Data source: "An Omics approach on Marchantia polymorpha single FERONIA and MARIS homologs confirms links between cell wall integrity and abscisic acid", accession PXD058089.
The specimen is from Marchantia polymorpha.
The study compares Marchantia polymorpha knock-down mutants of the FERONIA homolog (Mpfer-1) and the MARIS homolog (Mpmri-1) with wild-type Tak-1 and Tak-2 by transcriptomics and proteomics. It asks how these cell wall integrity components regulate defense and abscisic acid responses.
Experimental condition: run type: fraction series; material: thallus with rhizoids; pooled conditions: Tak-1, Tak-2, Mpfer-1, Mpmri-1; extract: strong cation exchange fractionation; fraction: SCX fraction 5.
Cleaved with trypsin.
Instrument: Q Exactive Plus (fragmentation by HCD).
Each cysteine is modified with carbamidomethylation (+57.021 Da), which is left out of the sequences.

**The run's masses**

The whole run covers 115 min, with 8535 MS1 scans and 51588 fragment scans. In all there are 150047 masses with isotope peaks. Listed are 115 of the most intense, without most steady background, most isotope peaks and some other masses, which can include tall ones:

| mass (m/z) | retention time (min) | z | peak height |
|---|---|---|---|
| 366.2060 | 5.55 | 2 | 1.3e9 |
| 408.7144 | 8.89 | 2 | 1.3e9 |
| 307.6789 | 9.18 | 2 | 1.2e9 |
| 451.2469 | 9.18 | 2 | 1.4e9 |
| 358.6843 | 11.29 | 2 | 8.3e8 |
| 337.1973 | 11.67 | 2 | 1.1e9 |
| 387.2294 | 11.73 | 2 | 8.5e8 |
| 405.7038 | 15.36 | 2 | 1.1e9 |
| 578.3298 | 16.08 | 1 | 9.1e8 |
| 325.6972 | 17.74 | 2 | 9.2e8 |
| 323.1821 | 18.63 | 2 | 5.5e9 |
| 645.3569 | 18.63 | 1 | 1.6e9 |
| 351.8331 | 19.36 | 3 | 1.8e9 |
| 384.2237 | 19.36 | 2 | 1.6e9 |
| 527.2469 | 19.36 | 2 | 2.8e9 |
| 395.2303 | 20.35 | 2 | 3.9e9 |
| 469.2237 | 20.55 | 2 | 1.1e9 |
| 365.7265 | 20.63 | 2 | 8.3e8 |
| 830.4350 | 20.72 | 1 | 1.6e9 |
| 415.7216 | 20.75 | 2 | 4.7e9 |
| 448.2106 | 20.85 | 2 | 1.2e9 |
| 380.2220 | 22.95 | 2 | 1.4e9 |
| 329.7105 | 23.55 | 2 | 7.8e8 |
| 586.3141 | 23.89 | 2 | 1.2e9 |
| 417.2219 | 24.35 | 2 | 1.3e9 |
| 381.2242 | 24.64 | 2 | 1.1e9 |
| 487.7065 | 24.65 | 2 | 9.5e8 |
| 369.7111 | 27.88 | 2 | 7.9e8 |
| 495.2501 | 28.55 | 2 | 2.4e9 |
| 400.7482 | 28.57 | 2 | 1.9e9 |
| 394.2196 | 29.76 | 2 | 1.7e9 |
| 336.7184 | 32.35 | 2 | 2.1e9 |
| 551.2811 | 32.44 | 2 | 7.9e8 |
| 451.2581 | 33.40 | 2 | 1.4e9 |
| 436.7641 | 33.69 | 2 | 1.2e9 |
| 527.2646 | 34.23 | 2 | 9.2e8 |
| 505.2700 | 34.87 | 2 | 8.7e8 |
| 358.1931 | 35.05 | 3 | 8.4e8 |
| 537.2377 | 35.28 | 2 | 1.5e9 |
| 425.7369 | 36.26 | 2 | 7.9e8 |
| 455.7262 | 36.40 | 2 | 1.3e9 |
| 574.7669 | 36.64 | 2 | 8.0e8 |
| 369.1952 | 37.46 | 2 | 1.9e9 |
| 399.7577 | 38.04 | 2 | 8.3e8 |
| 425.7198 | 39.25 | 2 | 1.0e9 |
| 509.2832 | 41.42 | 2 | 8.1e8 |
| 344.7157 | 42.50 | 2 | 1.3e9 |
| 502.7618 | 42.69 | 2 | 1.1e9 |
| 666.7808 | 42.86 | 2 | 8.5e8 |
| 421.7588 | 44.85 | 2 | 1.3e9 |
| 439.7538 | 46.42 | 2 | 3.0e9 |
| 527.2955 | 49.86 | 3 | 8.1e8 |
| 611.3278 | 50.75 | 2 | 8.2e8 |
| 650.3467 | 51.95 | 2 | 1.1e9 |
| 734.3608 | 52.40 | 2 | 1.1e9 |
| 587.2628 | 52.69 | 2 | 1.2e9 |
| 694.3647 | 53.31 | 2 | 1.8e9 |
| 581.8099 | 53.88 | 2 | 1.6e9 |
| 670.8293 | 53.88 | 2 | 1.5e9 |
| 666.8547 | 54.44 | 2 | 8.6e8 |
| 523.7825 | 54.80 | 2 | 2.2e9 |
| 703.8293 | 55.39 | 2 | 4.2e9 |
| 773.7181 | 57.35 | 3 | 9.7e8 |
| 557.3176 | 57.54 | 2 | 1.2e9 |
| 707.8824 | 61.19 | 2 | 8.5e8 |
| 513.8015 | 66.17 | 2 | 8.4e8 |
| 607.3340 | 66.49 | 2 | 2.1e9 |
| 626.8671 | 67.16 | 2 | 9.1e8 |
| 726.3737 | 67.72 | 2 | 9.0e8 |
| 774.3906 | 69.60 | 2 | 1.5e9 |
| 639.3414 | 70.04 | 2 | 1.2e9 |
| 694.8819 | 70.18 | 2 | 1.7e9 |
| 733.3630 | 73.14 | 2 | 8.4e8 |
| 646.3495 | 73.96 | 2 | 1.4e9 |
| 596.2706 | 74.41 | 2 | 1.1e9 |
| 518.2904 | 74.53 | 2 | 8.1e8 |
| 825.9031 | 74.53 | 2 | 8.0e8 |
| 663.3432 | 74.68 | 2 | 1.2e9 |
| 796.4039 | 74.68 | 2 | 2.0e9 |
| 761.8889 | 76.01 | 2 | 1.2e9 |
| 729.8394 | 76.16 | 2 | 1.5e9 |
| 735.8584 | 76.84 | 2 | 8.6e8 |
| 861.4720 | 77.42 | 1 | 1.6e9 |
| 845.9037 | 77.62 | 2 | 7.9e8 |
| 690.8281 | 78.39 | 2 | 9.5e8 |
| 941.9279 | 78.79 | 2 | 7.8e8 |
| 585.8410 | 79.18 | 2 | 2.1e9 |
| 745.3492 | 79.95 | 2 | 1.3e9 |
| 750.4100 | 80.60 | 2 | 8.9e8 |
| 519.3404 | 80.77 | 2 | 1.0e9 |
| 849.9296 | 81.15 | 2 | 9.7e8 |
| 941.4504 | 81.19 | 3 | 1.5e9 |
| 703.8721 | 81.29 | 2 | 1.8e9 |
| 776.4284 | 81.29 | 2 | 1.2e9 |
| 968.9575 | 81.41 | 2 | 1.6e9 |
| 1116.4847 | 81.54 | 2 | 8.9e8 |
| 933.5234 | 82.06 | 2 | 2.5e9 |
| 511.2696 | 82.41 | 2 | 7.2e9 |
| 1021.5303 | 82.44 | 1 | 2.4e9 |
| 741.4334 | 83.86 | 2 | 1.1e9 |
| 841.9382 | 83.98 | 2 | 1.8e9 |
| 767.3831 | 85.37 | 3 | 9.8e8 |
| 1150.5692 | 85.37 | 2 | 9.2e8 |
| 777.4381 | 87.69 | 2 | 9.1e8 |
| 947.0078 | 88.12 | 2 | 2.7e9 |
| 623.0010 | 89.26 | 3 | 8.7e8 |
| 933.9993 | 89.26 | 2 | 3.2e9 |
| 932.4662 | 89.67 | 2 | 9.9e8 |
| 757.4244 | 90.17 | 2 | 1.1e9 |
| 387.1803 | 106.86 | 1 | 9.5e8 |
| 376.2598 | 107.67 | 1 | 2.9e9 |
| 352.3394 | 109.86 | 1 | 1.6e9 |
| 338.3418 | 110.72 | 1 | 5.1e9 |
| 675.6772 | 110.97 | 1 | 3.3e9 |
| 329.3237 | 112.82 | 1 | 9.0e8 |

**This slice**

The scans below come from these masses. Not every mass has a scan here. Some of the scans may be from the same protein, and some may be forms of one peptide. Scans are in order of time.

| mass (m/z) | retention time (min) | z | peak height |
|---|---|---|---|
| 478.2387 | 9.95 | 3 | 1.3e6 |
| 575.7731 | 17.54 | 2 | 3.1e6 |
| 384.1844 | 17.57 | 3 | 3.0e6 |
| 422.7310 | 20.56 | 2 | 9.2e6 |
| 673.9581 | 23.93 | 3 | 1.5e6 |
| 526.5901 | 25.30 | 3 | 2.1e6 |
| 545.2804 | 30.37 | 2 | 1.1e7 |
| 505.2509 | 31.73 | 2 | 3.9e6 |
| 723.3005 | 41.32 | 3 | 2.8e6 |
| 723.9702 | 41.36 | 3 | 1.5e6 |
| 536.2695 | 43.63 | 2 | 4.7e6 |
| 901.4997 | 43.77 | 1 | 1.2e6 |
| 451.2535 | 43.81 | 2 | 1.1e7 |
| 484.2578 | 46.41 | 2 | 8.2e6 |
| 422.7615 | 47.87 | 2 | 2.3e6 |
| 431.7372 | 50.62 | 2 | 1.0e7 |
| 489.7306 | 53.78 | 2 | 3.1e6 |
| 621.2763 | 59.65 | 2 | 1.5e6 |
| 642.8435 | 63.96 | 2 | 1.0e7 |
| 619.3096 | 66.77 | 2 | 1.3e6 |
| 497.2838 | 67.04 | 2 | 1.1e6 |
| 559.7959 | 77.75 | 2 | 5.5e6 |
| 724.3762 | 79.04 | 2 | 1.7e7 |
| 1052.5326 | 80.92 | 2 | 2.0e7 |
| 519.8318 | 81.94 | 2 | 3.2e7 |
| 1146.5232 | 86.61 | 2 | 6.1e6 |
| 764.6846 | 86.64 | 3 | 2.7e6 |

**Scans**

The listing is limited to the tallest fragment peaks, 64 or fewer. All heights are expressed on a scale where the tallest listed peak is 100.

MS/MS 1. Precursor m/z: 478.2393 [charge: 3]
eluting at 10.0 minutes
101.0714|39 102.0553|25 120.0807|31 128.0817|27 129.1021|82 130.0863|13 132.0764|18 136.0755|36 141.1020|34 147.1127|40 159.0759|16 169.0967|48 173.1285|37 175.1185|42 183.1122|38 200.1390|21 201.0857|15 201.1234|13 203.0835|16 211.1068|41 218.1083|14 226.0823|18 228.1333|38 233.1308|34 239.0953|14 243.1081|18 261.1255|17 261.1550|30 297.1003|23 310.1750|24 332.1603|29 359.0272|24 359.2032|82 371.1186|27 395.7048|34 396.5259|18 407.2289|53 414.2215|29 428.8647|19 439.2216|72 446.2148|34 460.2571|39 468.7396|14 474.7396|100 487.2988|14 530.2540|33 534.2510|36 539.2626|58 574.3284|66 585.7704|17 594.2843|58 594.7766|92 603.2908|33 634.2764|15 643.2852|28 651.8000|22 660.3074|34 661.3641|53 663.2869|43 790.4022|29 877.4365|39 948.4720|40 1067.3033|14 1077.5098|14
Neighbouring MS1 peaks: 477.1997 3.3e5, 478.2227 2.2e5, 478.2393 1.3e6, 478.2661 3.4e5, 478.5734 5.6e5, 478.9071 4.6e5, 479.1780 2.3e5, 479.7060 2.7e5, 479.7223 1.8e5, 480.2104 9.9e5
ID: LNQEASSESKPSR [secure, 99%]
Ions assigned:
175.1185,y1
359.2032,y3
487.2988,y4
574.3284,y5
790.4022,y7
395.7048,y7++
877.4365,y8
439.2216,y8++
948.4720,y9
474.7396,y9++
1077.5098,y10
539.2626,y10++
603.2908,y11++
660.3074,y12++
228.1333,b2
530.2540,y10-H2O++
594.2843,y11-H2O++
594.7766,y11-NH3++
651.8000,y12-NH3++
211.1068,b2-NH3
200.1390,a2
159.0759,int. AS
201.0857,int. EA
243.1081,int. NQ
101.0714,imm. Q
102.0553,imm. E

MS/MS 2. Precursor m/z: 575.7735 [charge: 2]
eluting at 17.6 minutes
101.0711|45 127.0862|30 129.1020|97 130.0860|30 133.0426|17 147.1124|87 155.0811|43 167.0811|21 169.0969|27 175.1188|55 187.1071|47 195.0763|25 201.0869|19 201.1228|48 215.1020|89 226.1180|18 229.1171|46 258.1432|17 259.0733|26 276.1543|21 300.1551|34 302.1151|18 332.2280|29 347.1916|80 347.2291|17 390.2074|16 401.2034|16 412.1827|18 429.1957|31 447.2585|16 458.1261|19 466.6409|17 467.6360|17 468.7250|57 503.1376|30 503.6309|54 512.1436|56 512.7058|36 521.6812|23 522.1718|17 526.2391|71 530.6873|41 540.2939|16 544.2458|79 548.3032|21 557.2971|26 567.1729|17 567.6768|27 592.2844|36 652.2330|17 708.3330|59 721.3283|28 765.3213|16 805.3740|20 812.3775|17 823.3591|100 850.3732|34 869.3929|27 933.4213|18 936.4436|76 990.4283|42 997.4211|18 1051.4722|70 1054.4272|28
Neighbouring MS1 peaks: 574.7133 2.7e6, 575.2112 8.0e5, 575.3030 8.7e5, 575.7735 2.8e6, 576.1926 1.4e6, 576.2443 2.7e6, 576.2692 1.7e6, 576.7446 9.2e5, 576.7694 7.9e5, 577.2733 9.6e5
ID: VDLDCTDGKK [secure, 99%]
Ions assigned:
147.1124,y1
332.2280,y3
447.2585,y4
548.3032,y5
708.3330,y6
823.3591,y7
412.1827,y7++
936.4436,y8
468.7250,y8++
1051.4722,y9
526.2391,y9++
215.1020,b2
129.1020,y1-H2O
130.0860,y1-NH3
187.1071,a2
133.0426,imm. C(cam)

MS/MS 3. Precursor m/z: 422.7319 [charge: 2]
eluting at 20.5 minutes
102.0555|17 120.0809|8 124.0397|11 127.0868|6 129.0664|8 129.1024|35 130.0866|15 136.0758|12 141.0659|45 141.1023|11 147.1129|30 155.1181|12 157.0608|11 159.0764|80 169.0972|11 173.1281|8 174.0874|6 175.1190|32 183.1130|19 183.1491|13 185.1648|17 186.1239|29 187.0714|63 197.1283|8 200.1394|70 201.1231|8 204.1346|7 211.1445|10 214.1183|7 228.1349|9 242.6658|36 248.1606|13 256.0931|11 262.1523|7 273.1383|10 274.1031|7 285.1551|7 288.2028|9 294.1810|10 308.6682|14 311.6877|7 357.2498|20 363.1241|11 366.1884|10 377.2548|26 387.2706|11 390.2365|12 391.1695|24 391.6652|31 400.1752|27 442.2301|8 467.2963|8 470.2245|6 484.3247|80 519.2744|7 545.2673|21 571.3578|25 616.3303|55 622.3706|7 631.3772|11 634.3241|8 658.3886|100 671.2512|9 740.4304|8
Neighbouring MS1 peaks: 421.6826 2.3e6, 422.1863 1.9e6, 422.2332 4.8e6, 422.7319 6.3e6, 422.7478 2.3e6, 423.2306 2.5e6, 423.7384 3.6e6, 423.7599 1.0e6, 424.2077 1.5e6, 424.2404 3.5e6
ID: GESSPVLR [probable, 90%]
Ions assigned:
175.1190,y1
288.2028,y2
387.2706,y3
484.3247,y4
242.6658,y4++
571.3578,y5
658.3886,y6
187.0714,b2
274.1031,b3
467.2963,y4-NH3
256.0931,b3-H2O
159.0764,a2
102.0555,imm. E

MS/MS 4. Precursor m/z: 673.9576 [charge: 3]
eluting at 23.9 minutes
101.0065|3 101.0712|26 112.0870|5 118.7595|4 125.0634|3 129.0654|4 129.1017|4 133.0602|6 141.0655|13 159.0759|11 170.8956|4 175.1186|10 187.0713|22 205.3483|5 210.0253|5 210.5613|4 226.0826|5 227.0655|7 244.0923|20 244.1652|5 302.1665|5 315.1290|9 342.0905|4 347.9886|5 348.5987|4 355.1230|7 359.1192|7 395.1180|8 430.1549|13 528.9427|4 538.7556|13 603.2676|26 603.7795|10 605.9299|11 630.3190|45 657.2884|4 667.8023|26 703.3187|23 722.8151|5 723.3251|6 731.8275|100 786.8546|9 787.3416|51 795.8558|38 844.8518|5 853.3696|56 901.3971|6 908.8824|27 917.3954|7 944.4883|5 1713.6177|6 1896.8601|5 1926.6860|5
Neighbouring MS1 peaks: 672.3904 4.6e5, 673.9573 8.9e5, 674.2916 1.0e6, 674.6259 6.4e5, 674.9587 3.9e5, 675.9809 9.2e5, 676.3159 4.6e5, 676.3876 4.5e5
ID: ADQDQGAEESAAEDQSGRR [secure, 99%]
Ions assigned:
175.1186,y1
302.1665,y5++
538.7556,y10++
667.8023,y12++
703.3187,y13++
731.8275,y14++
795.8558,y15++
853.3696,y16++
917.3954,y17++
187.0713,b2
315.1290,b3
430.1549,b4
722.8151,y14-H2O++
786.8546,y15-H2O++
787.3416,y15-NH3++
844.8518,y16-NH3++
908.8824,y17-NH3++
159.0759,a2
129.0654,int. GA
244.0923,int. DQ
359.1192,int. DQD
101.0712,imm. Q
112.0870,imm. R-NH3

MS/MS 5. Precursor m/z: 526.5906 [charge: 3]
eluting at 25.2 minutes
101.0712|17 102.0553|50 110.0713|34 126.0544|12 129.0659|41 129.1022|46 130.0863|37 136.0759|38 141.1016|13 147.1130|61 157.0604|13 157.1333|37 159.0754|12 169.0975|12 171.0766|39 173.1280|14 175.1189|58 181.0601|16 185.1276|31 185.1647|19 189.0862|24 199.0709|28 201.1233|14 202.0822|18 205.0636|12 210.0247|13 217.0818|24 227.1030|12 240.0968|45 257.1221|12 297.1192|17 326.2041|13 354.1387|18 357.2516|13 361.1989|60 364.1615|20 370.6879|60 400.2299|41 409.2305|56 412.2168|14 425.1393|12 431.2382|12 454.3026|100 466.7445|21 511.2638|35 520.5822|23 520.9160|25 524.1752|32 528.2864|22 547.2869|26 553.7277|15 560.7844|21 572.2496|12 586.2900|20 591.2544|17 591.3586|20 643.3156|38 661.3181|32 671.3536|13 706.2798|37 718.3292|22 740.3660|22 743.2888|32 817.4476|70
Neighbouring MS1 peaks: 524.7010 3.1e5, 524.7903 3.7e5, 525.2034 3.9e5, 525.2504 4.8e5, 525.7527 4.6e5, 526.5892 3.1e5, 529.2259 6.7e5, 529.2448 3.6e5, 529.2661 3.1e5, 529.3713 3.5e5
ID: QQGGSSTDPEHPPLK [secure, 99%]
Ions assigned:
147.1130,y1
357.2516,y3
454.3026,y4
591.3586,y5
817.4476,y7
409.2305,y7++
466.7445,y8++
560.7844,y10++
661.3181,y13++
257.1221,b2
129.1022,y1-H2O
130.0863,y1-NH3
400.2299,y7-H2O++
240.0968,b2-NH3
297.1192,b3-NH3
354.1387,b4-NH3
743.2888,b8-H2O
553.7277,b11-H2O++
101.0712,a1
520.5822,precursor-H2O+++
520.9160,precursor-NH3+++
202.0822,int. GGS
364.1615,int. PEH
671.3536,int. PEHPPL
102.0553,imm. E
110.0713,imm. H

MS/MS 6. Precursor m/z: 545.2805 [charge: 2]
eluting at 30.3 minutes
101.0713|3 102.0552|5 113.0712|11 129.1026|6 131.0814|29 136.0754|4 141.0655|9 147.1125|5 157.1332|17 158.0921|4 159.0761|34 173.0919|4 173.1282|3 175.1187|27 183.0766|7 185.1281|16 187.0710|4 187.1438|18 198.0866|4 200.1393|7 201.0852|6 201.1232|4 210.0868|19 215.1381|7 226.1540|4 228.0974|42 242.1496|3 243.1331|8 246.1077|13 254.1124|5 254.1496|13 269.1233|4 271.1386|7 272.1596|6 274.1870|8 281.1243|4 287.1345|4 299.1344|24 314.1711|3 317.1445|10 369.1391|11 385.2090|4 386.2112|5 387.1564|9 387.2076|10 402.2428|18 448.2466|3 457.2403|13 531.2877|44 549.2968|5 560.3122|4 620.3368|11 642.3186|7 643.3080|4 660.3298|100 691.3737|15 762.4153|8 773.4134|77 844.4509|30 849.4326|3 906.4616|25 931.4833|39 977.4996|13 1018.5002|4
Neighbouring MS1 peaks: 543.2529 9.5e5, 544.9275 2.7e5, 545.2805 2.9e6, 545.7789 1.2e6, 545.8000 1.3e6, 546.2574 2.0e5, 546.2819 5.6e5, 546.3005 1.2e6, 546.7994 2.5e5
ID: ASSALEEQVR [secure, 99%]
Ions assigned:
175.1187,y1
274.1870,y2
402.2428,y3
531.2877,y4
660.3298,y5
773.4134,y6
387.2076,y6++
844.4509,y7
931.4833,y8
159.0761,b2
246.1077,b3
317.1445,b4
158.0921,y1-NH3
642.3186,y5-H2O
643.3080,y5-NH3
457.2403,y8-H2O++
141.0655,b2-H2O
228.0974,b3-H2O
299.1344,b4-H2O
131.0814,a2
215.1381,int. LE-CO
243.1331,int. LE
254.1496,int. SAL-H2O
272.1596,int. SAL
314.1711,int. ALE
101.0713,imm. Q
102.0552,imm. E
Further peaks fit a co-eluting peptide: IAGSAAATATTR, charge 2, m/z 545.80; its peaks: b2 185.1281, b3 242.1496, y5 549.2968, y6 620.3368, y7 691.3737, y10 906.4616, y11 977.4996

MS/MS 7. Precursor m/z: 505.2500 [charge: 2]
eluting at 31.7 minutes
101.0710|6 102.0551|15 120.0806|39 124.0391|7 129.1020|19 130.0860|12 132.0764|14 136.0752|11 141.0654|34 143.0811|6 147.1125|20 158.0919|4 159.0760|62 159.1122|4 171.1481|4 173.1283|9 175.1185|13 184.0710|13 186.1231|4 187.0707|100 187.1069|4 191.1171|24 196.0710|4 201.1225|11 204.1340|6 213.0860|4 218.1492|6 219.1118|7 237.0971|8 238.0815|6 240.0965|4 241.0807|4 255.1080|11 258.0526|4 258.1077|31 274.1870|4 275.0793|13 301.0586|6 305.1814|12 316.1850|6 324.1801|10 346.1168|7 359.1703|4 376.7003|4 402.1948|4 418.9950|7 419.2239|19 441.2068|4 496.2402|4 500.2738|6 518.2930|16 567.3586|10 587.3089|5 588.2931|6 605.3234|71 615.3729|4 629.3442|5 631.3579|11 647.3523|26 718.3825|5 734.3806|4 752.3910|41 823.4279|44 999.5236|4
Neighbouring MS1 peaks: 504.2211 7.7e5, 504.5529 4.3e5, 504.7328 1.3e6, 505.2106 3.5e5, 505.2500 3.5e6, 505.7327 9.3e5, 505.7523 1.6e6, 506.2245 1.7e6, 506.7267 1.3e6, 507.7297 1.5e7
ID: GEAFSVNSAK [secure, 99%]
Ions assigned:
147.1125,y1
218.1492,y2
305.1814,y3
419.2239,y4
518.2930,y5
605.3234,y6
752.3910,y7
376.7003,y7++
823.4279,y8
187.0707,b2
258.1077,b3
129.1020,y1-H2O
130.0860,y1-NH3
201.1225,y2-NH3
402.1948,y4-NH3
587.3089,y6-H2O
588.2931,y6-NH3
734.3806,y7-H2O
240.0965,b3-H2O
159.0760,a2
496.2402,precursor-H2O++
159.1122,int. SV-CO
187.1069,int. SV
191.1171,int. AF-CO
219.1118,int. AF
102.0551,imm. E
120.0806,imm. F

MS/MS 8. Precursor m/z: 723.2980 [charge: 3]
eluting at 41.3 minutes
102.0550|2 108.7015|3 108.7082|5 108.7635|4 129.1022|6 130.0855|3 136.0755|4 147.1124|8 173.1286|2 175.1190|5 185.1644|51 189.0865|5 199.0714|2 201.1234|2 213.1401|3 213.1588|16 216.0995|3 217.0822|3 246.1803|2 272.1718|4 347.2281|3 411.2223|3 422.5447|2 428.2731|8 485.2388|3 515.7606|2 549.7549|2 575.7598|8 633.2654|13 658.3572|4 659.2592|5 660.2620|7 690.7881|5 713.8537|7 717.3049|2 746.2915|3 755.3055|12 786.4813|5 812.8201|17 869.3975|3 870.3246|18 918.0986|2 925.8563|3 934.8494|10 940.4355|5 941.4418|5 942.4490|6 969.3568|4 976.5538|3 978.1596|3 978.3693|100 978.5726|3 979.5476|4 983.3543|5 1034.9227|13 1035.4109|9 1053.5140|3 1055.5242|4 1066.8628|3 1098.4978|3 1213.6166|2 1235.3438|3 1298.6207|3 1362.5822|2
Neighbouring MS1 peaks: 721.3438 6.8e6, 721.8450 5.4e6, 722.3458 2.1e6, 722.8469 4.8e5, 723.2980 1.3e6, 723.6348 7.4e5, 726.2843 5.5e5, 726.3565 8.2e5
ID: VLSEDDEDDEEEYGDRPR [probable, 90%]
Ions assigned:
175.1190,y1
272.1718,y2
428.2731,y3
575.7598,y9++
633.2654,y10++
690.7881,y11++
755.3055,y12++
812.8201,y13++
870.3246,y14++
934.8494,y15++
978.3693,y16++
1034.9227,y17++
213.1588,b2
746.2915,y12-H2O++
925.8563,y15-H2O++
969.3568,y16-H2O++
411.2223,b4-H2O
185.1644,a2
717.3049,precursor-H2O+++
173.1286,int. LS-CO
189.0865,int. SE-CO
199.0714,int. SE-H2O
201.1234,int. LS
217.0822,int. SE
102.0550,imm. E
136.0755,imm. Y

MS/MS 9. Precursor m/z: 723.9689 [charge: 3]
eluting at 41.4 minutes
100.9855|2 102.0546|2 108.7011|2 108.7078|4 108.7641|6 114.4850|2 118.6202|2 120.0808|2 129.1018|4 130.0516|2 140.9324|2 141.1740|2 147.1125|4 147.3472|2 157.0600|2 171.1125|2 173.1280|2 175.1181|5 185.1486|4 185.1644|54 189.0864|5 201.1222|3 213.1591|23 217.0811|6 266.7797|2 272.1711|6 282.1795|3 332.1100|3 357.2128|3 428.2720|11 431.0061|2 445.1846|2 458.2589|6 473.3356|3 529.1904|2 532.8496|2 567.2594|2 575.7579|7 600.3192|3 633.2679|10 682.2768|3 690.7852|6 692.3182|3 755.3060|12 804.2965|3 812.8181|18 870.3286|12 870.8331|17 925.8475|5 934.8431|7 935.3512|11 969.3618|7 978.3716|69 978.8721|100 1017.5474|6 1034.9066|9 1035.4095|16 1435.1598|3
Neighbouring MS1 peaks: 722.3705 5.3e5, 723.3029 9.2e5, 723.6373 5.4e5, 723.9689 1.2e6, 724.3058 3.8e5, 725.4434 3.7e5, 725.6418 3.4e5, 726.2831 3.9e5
ID: VLSEDDEDDEEEYGDRPR selected as M+2 [secure, 99%]
Ions assigned:
175.1181,y1
272.1711,y2
428.2720,y3
600.3192,y5
575.7579,y9++
633.2679,y10++
690.7852,y11++
755.3060,y12++
812.8181,y13++
870.3286,y14++
978.3716,y16++
1034.9066,y17++
213.1591,b2
682.2768,y11-NH3++
925.8475,y15-H2O++
969.3618,y16-H2O++
282.1795,b3-H2O
185.1644,a2
173.1280,int. LS-CO
189.0864,int. SE-CO
201.1222,int. LS
217.0811,int. SE
332.1100,int. SED
102.0546,imm. E
870.8331,y14++ M+1
978.8721,y16++ M+1
1035.4095,y17++ M+1

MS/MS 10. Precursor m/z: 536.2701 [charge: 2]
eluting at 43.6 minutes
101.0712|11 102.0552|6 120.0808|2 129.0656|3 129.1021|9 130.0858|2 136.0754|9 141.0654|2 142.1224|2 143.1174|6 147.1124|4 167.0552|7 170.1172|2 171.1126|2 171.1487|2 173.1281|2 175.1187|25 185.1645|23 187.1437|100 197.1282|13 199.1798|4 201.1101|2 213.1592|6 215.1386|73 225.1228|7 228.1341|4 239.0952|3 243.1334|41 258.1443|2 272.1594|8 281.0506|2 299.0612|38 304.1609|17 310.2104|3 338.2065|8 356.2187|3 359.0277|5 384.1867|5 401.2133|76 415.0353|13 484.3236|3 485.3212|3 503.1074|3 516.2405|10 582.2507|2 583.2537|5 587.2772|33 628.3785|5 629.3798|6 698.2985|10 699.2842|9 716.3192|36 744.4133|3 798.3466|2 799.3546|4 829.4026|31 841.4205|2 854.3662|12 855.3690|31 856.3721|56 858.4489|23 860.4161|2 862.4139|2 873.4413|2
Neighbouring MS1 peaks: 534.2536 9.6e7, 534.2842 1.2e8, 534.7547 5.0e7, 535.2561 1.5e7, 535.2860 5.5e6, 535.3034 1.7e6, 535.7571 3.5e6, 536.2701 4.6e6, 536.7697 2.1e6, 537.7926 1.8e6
ID: ELLEADPER [secure, 99%]
Ions assigned:
175.1187,y1
304.1609,y2
401.2133,y3
516.2405,y4
587.2772,y5
716.3192,y6
829.4026,y7
243.1334,b2
356.2187,b3
384.1867,y3-NH3
225.1228,b2-H2O
338.2065,b3-H2O
102.0552,a1
215.1386,a2

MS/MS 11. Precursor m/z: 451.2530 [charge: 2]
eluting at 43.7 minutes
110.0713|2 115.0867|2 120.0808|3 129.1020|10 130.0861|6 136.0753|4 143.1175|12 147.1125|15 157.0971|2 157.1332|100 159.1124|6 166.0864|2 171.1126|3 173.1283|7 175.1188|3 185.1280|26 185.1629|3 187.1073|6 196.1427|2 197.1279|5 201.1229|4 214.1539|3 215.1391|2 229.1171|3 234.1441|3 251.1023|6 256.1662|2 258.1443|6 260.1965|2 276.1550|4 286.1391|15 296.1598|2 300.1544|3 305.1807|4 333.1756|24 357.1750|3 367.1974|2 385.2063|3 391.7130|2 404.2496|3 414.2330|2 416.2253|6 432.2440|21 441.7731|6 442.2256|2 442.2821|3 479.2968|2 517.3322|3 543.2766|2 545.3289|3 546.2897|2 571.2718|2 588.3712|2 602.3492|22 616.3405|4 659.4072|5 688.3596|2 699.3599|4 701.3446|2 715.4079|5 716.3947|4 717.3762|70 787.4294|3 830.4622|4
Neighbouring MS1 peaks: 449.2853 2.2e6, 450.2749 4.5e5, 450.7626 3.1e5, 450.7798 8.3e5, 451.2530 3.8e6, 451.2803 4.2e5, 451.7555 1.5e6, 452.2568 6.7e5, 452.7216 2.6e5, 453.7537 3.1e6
ID: ALDGIVGEK [secure, 99%]
Ions assigned:
147.1125,y1
276.1550,y2
333.1756,y3
432.2440,y4
545.3289,y5
602.3492,y6
717.3762,y7
830.4622,y8
185.1280,b2
300.1544,b3
357.1750,b4
129.1020,y1-H2O
130.0861,y1-NH3
258.1443,y2-H2O
414.2330,y4-H2O
699.3599,y7-H2O
157.1332,a2
143.1175,int. GI-CO
157.0971,int. VG
171.1126,int. GI
201.1229,int. LD-CO
229.1171,int. LD
286.1391,int. LDG
385.2063,int. DGIV

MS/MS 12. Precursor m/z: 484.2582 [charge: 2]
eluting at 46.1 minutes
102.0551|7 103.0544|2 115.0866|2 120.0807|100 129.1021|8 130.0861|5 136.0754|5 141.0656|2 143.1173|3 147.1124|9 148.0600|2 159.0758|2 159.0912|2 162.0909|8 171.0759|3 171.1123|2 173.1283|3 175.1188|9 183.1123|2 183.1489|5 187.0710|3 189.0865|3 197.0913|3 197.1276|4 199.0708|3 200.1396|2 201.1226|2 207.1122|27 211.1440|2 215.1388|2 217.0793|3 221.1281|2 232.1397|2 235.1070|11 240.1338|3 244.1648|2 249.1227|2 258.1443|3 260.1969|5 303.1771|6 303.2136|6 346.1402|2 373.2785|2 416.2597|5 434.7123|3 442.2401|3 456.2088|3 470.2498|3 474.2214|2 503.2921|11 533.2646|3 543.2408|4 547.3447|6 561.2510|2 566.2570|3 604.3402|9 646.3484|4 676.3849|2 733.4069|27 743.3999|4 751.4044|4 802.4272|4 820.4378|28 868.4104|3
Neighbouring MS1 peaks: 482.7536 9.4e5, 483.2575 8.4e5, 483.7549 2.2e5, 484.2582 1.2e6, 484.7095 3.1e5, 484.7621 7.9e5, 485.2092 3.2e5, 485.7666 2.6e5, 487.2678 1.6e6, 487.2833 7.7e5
ID: FSGESSLIK [secure, 99%]
Ions assigned:
147.1124,y1
260.1969,y2
373.2785,y3
547.3447,y5
676.3849,y6
733.4069,y7
820.4378,y8
235.1070,b2
129.1021,y1-H2O
130.0861,y1-NH3
802.4272,y8-H2O
207.1122,a2
159.0758,int. GE-CO
173.1283,int. SL-CO
183.1123,int. SL-H2O
187.0710,int. GE
189.0865,int. ES-CO
199.0708,int. ES-H2O
201.1226,int. SL
217.0793,int. ES
102.0551,imm. E
120.0807,imm. F

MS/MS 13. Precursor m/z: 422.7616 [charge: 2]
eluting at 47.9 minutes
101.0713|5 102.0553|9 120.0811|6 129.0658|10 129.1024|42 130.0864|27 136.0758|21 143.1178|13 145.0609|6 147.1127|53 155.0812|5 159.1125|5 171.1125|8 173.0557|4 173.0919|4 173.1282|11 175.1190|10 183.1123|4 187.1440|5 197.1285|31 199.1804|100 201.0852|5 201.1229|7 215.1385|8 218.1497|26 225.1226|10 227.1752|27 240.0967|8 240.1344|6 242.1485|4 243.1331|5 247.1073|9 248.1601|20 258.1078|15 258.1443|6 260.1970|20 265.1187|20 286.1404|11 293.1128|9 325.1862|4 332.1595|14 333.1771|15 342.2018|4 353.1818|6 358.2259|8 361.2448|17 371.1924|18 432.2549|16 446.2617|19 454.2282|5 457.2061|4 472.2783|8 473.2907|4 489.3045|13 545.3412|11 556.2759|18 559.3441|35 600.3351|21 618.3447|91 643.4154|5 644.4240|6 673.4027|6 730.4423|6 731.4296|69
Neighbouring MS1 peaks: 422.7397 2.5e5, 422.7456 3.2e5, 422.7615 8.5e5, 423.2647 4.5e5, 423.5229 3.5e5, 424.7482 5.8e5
ID: LLEQLTK [secure, 99%]
Ions assigned:
147.1127,y1
248.1601,y2
361.2448,y3
489.3045,y4
618.3447,y5
731.4296,y6
227.1752,b2
129.1024,y1-H2O
130.0864,y1-NH3
472.2783,y4-NH3
600.3351,y5-H2O
199.1804,a2
187.1440,int. LT-CO
197.1285,int. LT-H2O
215.1385,int. LT
225.1226,int. LE-H2O
240.0967,int. EQ-H2O
242.1485,int. QL
243.1331,int. LE
258.1078,int. EQ
353.1818,int. LEQ-H2O
371.1924,int. LEQ
101.0713,imm. Q
102.0553,imm. E

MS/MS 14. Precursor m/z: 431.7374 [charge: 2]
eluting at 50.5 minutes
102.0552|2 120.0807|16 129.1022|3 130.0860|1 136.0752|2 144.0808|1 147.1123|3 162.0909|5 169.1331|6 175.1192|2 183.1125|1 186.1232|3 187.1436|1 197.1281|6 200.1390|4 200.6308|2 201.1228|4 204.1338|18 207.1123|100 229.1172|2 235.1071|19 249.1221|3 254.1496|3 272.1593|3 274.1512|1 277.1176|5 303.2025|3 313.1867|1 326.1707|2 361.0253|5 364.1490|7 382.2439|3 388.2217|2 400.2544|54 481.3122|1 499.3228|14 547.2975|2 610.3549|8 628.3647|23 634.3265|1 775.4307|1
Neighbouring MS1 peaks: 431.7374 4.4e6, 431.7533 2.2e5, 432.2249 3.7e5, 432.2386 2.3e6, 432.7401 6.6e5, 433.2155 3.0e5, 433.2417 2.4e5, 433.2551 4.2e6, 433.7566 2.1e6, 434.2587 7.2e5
ID: SFEVPVGK [secure, 99%]
Ions assigned:
147.1123,y1
204.1338,y2
303.2025,y3
400.2544,y4
200.6308,y4++
499.3228,y5
628.3647,y6
775.4307,y7
388.2217,y7++
235.1071,b2
364.1490,b3
129.1022,y1-H2O
130.0860,y1-NH3
186.1232,y2-H2O
382.2439,y4-H2O
610.3549,y6-H2O
207.1123,a2
169.1331,int. VP-CO
197.1281,int. VP
201.1228,int. EV-CO
229.1172,int. EV
249.1221,int. FE-CO
254.1496,int. PVG
277.1176,int. FE
326.1707,int. EVP
102.0552,imm. E
120.0807,imm. F

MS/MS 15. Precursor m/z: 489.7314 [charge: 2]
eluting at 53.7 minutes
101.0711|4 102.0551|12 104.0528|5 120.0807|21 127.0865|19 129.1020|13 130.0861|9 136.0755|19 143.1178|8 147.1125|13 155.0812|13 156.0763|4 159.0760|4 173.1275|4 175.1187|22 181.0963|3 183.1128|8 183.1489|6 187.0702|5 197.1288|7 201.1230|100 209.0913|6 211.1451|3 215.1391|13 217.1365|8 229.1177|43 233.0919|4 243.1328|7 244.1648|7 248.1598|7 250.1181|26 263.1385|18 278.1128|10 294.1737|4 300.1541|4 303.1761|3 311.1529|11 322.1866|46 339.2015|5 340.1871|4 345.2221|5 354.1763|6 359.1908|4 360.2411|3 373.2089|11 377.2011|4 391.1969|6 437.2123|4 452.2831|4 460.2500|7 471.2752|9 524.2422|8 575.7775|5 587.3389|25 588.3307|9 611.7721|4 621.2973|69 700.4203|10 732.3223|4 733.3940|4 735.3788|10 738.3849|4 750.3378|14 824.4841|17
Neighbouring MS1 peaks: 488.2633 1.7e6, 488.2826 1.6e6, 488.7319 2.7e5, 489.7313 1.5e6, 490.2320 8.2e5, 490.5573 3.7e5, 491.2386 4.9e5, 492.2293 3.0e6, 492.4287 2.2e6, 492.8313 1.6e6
ID: DLEPSDFR [secure, 99%]
Ions assigned:
175.1187,y1
322.1866,y2
437.2123,y3
524.2422,y4
621.2973,y5
311.1529,y5++
750.3378,y6
229.1177,b2
732.3223,y6-H2O
201.1230,a2
215.1391,int. LE-CO
243.1328,int. LE
340.1871,int. LEP
102.0551,imm. E
120.0807,imm. F

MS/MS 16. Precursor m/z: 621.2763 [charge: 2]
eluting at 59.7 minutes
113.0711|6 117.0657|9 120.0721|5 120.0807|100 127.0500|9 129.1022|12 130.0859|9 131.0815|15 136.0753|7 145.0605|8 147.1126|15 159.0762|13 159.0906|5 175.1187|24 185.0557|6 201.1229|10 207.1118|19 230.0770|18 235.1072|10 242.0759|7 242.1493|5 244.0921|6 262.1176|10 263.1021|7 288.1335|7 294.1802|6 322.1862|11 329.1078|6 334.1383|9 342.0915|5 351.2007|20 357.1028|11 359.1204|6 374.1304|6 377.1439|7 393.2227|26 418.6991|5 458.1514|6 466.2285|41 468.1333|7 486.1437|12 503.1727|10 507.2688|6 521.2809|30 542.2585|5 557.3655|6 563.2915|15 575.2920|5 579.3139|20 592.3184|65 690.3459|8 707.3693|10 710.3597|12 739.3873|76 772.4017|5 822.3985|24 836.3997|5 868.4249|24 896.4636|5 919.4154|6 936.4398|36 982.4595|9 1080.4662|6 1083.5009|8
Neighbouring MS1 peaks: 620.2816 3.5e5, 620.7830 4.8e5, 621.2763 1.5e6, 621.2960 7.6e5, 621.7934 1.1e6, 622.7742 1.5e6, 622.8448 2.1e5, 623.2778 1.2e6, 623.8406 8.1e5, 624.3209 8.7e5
ID: GSDNEFAQAFR [probable, 90%]
Ions assigned:
175.1187,y1
322.1862,y2
393.2227,y3
521.2809,y4
592.3184,y5
739.3873,y6
868.4249,y7
145.0605,b2
374.1304,b4
503.1727,b5
575.2920,y5-NH3
1080.4662,y9-NH3
127.0500,b2-H2O
242.0759,b3-H2O
357.1028,b4-NH3
486.1437,b5-NH3
117.0657,a2
230.0770,int. DN
244.0921,int. NE
359.1204,int. DNE
120.0807,imm. F

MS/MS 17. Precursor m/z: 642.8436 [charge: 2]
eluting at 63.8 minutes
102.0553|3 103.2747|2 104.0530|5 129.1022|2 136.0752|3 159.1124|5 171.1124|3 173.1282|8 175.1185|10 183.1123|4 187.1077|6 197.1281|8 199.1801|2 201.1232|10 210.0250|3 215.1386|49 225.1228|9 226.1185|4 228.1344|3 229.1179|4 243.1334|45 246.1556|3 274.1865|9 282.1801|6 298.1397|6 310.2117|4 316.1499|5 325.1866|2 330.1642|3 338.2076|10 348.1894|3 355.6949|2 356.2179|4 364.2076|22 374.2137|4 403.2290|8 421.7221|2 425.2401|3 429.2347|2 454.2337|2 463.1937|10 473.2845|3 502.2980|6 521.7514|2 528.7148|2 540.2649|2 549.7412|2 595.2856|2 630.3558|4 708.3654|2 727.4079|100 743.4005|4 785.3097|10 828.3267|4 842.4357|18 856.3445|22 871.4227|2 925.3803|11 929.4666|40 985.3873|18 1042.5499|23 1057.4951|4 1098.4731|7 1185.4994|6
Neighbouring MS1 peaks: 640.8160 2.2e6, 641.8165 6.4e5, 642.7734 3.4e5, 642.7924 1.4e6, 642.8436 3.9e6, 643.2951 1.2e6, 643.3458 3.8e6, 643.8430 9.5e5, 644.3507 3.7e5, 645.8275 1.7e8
ID: ELLSDPQVEVR [secure, 99%]
Ions assigned:
175.1185,y1
274.1865,y2
403.2290,y3
502.2980,y4
630.3558,y5
727.4079,y6
364.2076,y6++
842.4357,y7
421.7221,y7++
929.4666,y8
1042.5499,y9
243.1334,b2
356.2179,b3
355.6949,y6-NH3++
225.1228,b2-H2O
338.2076,b3-H2O
425.2401,b4-H2O
540.2649,b5-H2O
102.0553,a1
215.1386,a2
173.1282,int. LS-CO
183.1123,int. LS-H2O
201.1232,int. LS
226.1185,int. PQ
228.1344,int. QV
229.1179,int. VE
298.1397,int. LSD-H2O
316.1499,int. LSD
325.1866,int. PQV
429.2347,int. LLSD

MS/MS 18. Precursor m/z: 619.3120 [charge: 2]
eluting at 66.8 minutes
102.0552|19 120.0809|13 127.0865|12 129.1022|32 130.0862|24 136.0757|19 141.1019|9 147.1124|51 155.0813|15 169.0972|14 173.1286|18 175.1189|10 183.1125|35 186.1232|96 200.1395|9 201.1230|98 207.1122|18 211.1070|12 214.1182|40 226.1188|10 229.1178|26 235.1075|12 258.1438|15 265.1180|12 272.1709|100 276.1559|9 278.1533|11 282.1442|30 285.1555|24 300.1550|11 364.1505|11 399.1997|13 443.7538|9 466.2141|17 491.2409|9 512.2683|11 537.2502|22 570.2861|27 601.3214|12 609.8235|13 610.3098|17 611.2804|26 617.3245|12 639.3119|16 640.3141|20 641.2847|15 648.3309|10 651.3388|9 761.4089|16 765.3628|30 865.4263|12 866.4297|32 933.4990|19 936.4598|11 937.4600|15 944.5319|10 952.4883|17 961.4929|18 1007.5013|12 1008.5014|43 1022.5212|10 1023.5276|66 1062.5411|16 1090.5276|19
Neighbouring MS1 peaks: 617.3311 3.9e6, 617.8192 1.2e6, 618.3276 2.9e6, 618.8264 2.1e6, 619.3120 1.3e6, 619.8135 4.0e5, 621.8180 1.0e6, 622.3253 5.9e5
ID: EVAATNIAGMMK selected as M+2 [secure, 99%]
Ions assigned:
147.1124,y1
278.1533,y2
466.2141,y4
537.2502,y5
865.4263,y8
936.4598,y9
1007.5013,y10
229.1178,b2
300.1550,b3
129.1022,y1-H2O
130.0862,y1-NH3
211.1070,b2-H2O
282.1442,b3-H2O
102.0552,a1
201.1230,a2
866.4297,y8 M+1
937.4600,y9 M+1
1008.5014,y10 M+1

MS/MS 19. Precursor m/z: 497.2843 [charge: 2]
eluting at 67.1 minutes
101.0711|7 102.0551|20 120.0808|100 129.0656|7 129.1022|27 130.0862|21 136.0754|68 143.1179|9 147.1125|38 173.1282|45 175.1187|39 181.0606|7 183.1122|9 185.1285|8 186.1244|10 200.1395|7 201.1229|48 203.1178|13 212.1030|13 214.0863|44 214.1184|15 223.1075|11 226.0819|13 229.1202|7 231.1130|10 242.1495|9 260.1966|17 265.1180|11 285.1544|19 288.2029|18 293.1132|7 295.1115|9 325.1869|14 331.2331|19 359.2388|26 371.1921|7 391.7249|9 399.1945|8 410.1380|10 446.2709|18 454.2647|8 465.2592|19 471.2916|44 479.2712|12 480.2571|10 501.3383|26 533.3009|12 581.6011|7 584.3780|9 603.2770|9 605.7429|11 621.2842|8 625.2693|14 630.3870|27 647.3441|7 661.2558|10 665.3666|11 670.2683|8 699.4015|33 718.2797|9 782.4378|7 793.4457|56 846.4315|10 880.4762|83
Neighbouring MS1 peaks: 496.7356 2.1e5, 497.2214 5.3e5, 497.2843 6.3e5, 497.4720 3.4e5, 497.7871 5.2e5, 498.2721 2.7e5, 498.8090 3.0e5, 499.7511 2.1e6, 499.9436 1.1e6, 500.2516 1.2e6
ID: ISYEGLALK [secure, 99%]
Ions assigned:
147.1125,y1
260.1966,y2
331.2331,y3
501.3383,y5
630.3870,y6
793.4457,y7
880.4762,y8
201.1229,b2
129.1022,y1-H2O
130.0862,y1-NH3
183.1122,b2-H2O
173.1282,a2
242.1495,int. GLA
371.1921,int. EGLA
102.0551,imm. E
136.0754,imm. Y

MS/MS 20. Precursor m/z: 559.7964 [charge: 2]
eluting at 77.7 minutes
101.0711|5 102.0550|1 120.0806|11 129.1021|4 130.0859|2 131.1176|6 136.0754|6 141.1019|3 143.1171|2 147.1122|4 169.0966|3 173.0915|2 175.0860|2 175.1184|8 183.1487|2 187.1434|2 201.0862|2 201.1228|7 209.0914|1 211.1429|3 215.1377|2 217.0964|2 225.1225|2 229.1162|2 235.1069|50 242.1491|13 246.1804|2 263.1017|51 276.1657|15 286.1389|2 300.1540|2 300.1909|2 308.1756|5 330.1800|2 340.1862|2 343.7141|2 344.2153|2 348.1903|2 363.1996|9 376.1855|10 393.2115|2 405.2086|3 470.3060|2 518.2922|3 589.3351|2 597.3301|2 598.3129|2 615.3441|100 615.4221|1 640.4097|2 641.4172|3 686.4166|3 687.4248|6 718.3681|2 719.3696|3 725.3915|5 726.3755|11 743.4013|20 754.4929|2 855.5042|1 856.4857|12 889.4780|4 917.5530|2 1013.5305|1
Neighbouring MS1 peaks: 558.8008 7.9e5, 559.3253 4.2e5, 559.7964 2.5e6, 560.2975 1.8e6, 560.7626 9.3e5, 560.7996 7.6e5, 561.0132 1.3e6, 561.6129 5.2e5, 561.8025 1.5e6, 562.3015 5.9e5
ID: DFLQPLETR [secure, 99%]
Ions assigned:
175.1184,y1
276.1657,y2
405.2086,y3
518.2922,y4
615.3441,y5
308.1756,y5++
743.4013,y6
856.4857,y7
263.1017,b2
376.1855,b3
597.3301,y5-H2O
598.3129,y5-NH3
725.3915,y6-H2O
726.3755,y6-NH3
363.1996,y6-H2O++
235.1069,a2
348.1903,a3
183.1487,int. PL-CO
211.1429,int. PL
242.1491,int. LQ
340.1862,int. PLE
101.0711,imm. Q
102.0550,imm. E
120.0806,imm. F

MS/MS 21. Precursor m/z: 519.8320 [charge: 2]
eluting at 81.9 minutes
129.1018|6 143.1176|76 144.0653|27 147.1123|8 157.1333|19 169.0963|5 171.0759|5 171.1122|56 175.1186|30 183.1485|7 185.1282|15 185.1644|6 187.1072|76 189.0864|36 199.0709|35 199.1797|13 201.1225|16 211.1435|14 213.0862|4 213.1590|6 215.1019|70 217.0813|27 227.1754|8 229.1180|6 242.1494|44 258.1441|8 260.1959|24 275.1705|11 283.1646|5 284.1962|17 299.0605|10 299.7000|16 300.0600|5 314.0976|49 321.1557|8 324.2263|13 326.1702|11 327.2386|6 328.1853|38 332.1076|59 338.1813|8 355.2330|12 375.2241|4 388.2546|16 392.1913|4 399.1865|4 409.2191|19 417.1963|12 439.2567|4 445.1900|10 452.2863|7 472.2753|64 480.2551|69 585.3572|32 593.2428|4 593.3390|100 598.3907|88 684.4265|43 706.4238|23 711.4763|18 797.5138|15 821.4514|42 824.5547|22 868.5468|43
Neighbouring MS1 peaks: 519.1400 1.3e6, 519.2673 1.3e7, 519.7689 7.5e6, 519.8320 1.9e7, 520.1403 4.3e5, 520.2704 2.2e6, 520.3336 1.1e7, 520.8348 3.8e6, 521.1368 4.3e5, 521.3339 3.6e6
ID: DVLIPIIQK [probable, 85%]
Ions assigned:
147.1123,y1
275.1705,y2
388.2546,y3
598.3907,y5
299.7000,y5++
711.4763,y6
824.5547,y7
215.1019,b2
328.1853,b3
129.1018,y1-H2O
258.1441,y2-NH3
187.1072,a2
324.2263,int. LIP
355.2330,int. IIQ
452.2863,int. PIIQ

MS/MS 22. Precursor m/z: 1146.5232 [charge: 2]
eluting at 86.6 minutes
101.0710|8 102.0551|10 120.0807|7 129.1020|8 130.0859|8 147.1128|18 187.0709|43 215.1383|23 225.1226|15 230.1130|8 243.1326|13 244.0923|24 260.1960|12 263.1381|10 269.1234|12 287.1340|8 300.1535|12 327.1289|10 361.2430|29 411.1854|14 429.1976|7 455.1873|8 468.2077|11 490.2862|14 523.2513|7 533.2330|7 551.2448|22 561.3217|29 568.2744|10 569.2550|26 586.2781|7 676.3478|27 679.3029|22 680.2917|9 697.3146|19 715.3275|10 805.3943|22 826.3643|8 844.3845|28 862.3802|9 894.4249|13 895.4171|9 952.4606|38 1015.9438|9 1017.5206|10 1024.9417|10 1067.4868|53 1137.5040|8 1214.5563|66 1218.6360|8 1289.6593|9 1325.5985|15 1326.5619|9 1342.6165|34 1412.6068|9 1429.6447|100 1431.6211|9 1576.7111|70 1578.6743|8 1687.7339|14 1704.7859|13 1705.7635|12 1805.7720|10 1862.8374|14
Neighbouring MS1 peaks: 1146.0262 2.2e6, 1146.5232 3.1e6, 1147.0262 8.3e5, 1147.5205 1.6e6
ID: ELGEGTQFSQFDFEDAETLK selected as M+1 [secure, 99%]
Ions assigned:
147.1128,y1
260.1960,y2
361.2430,y3
490.2862,y4
561.3217,y5
676.3478,y6
805.3943,y7
952.4606,y8
1067.4868,y9
1214.5563,y10
1342.6165,y11
1429.6447,y12
1576.7111,y13
1704.7859,y14
1862.8374,y16
1024.9417,y18++
243.1326,b2
300.1535,b3
429.1976,b4
715.3275,b7
862.3802,b8
129.1020,y1-H2O
130.0859,y1-NH3
1325.5985,y11-NH3
1412.6068,y12-NH3
1687.7339,y14-NH3
1015.9438,y18-H2O++
225.1226,b2-H2O
411.1854,b4-H2O
468.2077,b5-H2O
569.2550,b6-H2O
697.3146,b7-H2O
844.3845,b8-H2O
102.0551,a1
215.1383,a2
1137.5040,precursor-NH3++
187.0709,int. GE
230.1130,int. TQ
244.0923,int. GEG
269.1234,int. GTQ-H2O
287.1340,int. GTQ
101.0710,imm. Q
120.0807,imm. F

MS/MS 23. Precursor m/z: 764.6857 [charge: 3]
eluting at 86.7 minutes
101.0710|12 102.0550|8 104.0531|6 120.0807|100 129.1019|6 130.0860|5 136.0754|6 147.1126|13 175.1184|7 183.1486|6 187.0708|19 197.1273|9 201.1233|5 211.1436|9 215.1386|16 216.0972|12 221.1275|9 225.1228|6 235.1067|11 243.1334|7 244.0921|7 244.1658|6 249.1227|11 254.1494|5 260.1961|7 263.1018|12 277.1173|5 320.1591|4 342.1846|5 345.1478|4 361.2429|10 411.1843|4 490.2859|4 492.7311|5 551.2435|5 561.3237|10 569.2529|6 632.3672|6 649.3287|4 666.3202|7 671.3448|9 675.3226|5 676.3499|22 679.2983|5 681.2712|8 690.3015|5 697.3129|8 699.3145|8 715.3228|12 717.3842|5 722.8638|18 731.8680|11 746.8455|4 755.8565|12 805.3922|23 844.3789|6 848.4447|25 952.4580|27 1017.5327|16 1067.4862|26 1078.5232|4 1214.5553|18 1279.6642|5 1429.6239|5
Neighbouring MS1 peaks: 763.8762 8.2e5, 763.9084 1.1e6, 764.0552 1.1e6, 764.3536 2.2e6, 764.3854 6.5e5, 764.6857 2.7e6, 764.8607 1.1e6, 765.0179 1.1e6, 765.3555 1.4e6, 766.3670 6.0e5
ID: ELGEGTQFSQFDFEDAETLK selected as M+1 [secure, 99%]
Ions assigned:
147.1126,y1
260.1961,y2
361.2429,y3
490.2859,y4
561.3237,y5
676.3499,y6
805.3922,y7
952.4580,y8
1067.4862,y9
1214.5553,y10
243.1334,b2
715.3228,b7
129.1019,y1-H2O
130.0860,y1-NH3
225.1228,b2-H2O
411.1843,b4-H2O
569.2529,b6-H2O
697.3129,b7-H2O
844.3789,b8-H2O
102.0550,a1
215.1386,a2
187.0708,int. GE
216.0972,int. SQ
235.1067,int. FS
244.0921,int. GEG
249.1227,int. FE-CO
263.1018,int. FD
277.1173,int. FE
101.0710,imm. Q
120.0807,imm. F

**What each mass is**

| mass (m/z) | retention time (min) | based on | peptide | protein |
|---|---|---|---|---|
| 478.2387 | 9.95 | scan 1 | LNQEASSESKPSR | Saccharopine dehydrogenase NADP binding domain-containing protein (A0A176VQW4) |
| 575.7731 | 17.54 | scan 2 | VDLDCTDGKK | Saccharopine dehydrogenase NADP binding domain-containing protein (A0A176VQW4) |
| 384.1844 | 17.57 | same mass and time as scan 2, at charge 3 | VDLDCTDGKK | Saccharopine dehydrogenase NADP binding domain-containing protein (A0A176VQW4) |
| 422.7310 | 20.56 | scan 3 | GESSPVLR | Proteasome activator subunit 4 (A0A176VSX2) |
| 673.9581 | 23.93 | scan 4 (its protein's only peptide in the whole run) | ADQDQGAEESAAEDQSGRR | Pentacotripeptide-repeat region of PRORP domain-containing protein (A0A176VZX7) (rests on one peptide) |
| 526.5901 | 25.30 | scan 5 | QQGGSSTDPEHPPLK | BHLH domain-containing protein (A0A176WTB0) |
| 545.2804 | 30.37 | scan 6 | ASSALEEQVR | Proteasome activator subunit 4 (A0A176VSX2) |
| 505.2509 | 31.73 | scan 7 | GEAFSVNSAK | Proteasome activator subunit 4 (A0A176VSX2) |
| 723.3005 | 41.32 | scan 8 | VLSEDDEDDEEEYGDRPR | BHLH domain-containing protein (A0A176WTB0) |
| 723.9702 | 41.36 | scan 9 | VLSEDDEDDEEEYGDRPR selected as M+2 | BHLH domain-containing protein (A0A176WTB0) |
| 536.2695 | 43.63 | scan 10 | ELLEADPER | Proteasome activator subunit 4 (A0A176VSX2) |
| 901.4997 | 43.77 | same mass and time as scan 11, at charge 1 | ALDGIVGEK | Saccharopine dehydrogenase NADP binding domain-containing protein (A0A176VQW4) |
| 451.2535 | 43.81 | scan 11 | ALDGIVGEK | Saccharopine dehydrogenase NADP binding domain-containing protein (A0A176VQW4) |
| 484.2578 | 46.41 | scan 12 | FSGESSLIK | Proteasome activator subunit 4 (A0A176VSX2) |
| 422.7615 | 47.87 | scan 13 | LLEQLTK | Glucosamine 6-phosphate N-acetyltransferase (A0A176VFA4) |
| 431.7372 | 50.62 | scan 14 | SFEVPVGK | Proteasome activator subunit 4 (A0A176VSX2) |
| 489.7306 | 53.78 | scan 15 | DLEPSDFR | Glucosamine 6-phosphate N-acetyltransferase (A0A176VFA4) |
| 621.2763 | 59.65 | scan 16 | GSDNEFAQAFR | Proteasome activator subunit 4 (A0A176VSX2) |
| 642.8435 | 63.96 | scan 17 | ELLSDPQVEVR | Proteasome activator subunit 4 (A0A176VSX2) |
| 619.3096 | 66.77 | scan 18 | EVAATNIAGMMK selected as M+2 | Proteasome activator subunit 4 (A0A176VSX2) |
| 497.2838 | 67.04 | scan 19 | ISYEGLALK | Proteasome activator subunit 4 (A0A176VSX2) |
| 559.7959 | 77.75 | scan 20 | DFLQPLETR | BHLH domain-containing protein (A0A176WTB0) |
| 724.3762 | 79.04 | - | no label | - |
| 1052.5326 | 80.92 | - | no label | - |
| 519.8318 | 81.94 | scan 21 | DVLIPIIQK | Proteasome activator subunit 4 (A0A176VSX2) |
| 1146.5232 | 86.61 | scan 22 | ELGEGTQFSQFDFEDAETLK selected as M+1 | Saccharopine dehydrogenase NADP binding domain-containing protein (A0A176VQW4) |
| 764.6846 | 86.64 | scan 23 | ELGEGTQFSQFDFEDAETLK selected as M+1 | Saccharopine dehydrogenase NADP binding domain-containing protein (A0A176VQW4) |

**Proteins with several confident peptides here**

- Scans 1, 2, 11, 22 and 23: 4 peptides of Saccharopine dehydrogenase NADP binding domain-containing protein (AXG93_745s1010, A0A176VQW4). These scans cover residues 103-122, 205-217, 352-360 and 365-374 of its 459 residues.
- Scans 3, 6, 7, 10, 12, 14, 16, 17, 18, 19 and 21: 11 peptides of Proteasome activator subunit 4 (AXG93_1217s1220, A0A176VSX2). These scans cover residues 14-22, 130-138, 264-271, 1270-1278, 1342-1351, 1445-1452, 1534-1543, 1793-1826 and 1891-1899 of its 1943 residues.
- Scans 5, 8, 9 and 20: 3 peptides of BHLH domain-containing protein (AXG93_1154s2110, A0A176WTB0). These scans cover residues 133-141, 325-342 and 828-842 of its 850 residues.
- Scans 13 and 15: 2 peptides of Glucosamine 6-phosphate N-acetyltransferase (AXG93_2062s1340, A0A176VFA4). These scans cover residues 75-82 and 88-94 of its 214 residues.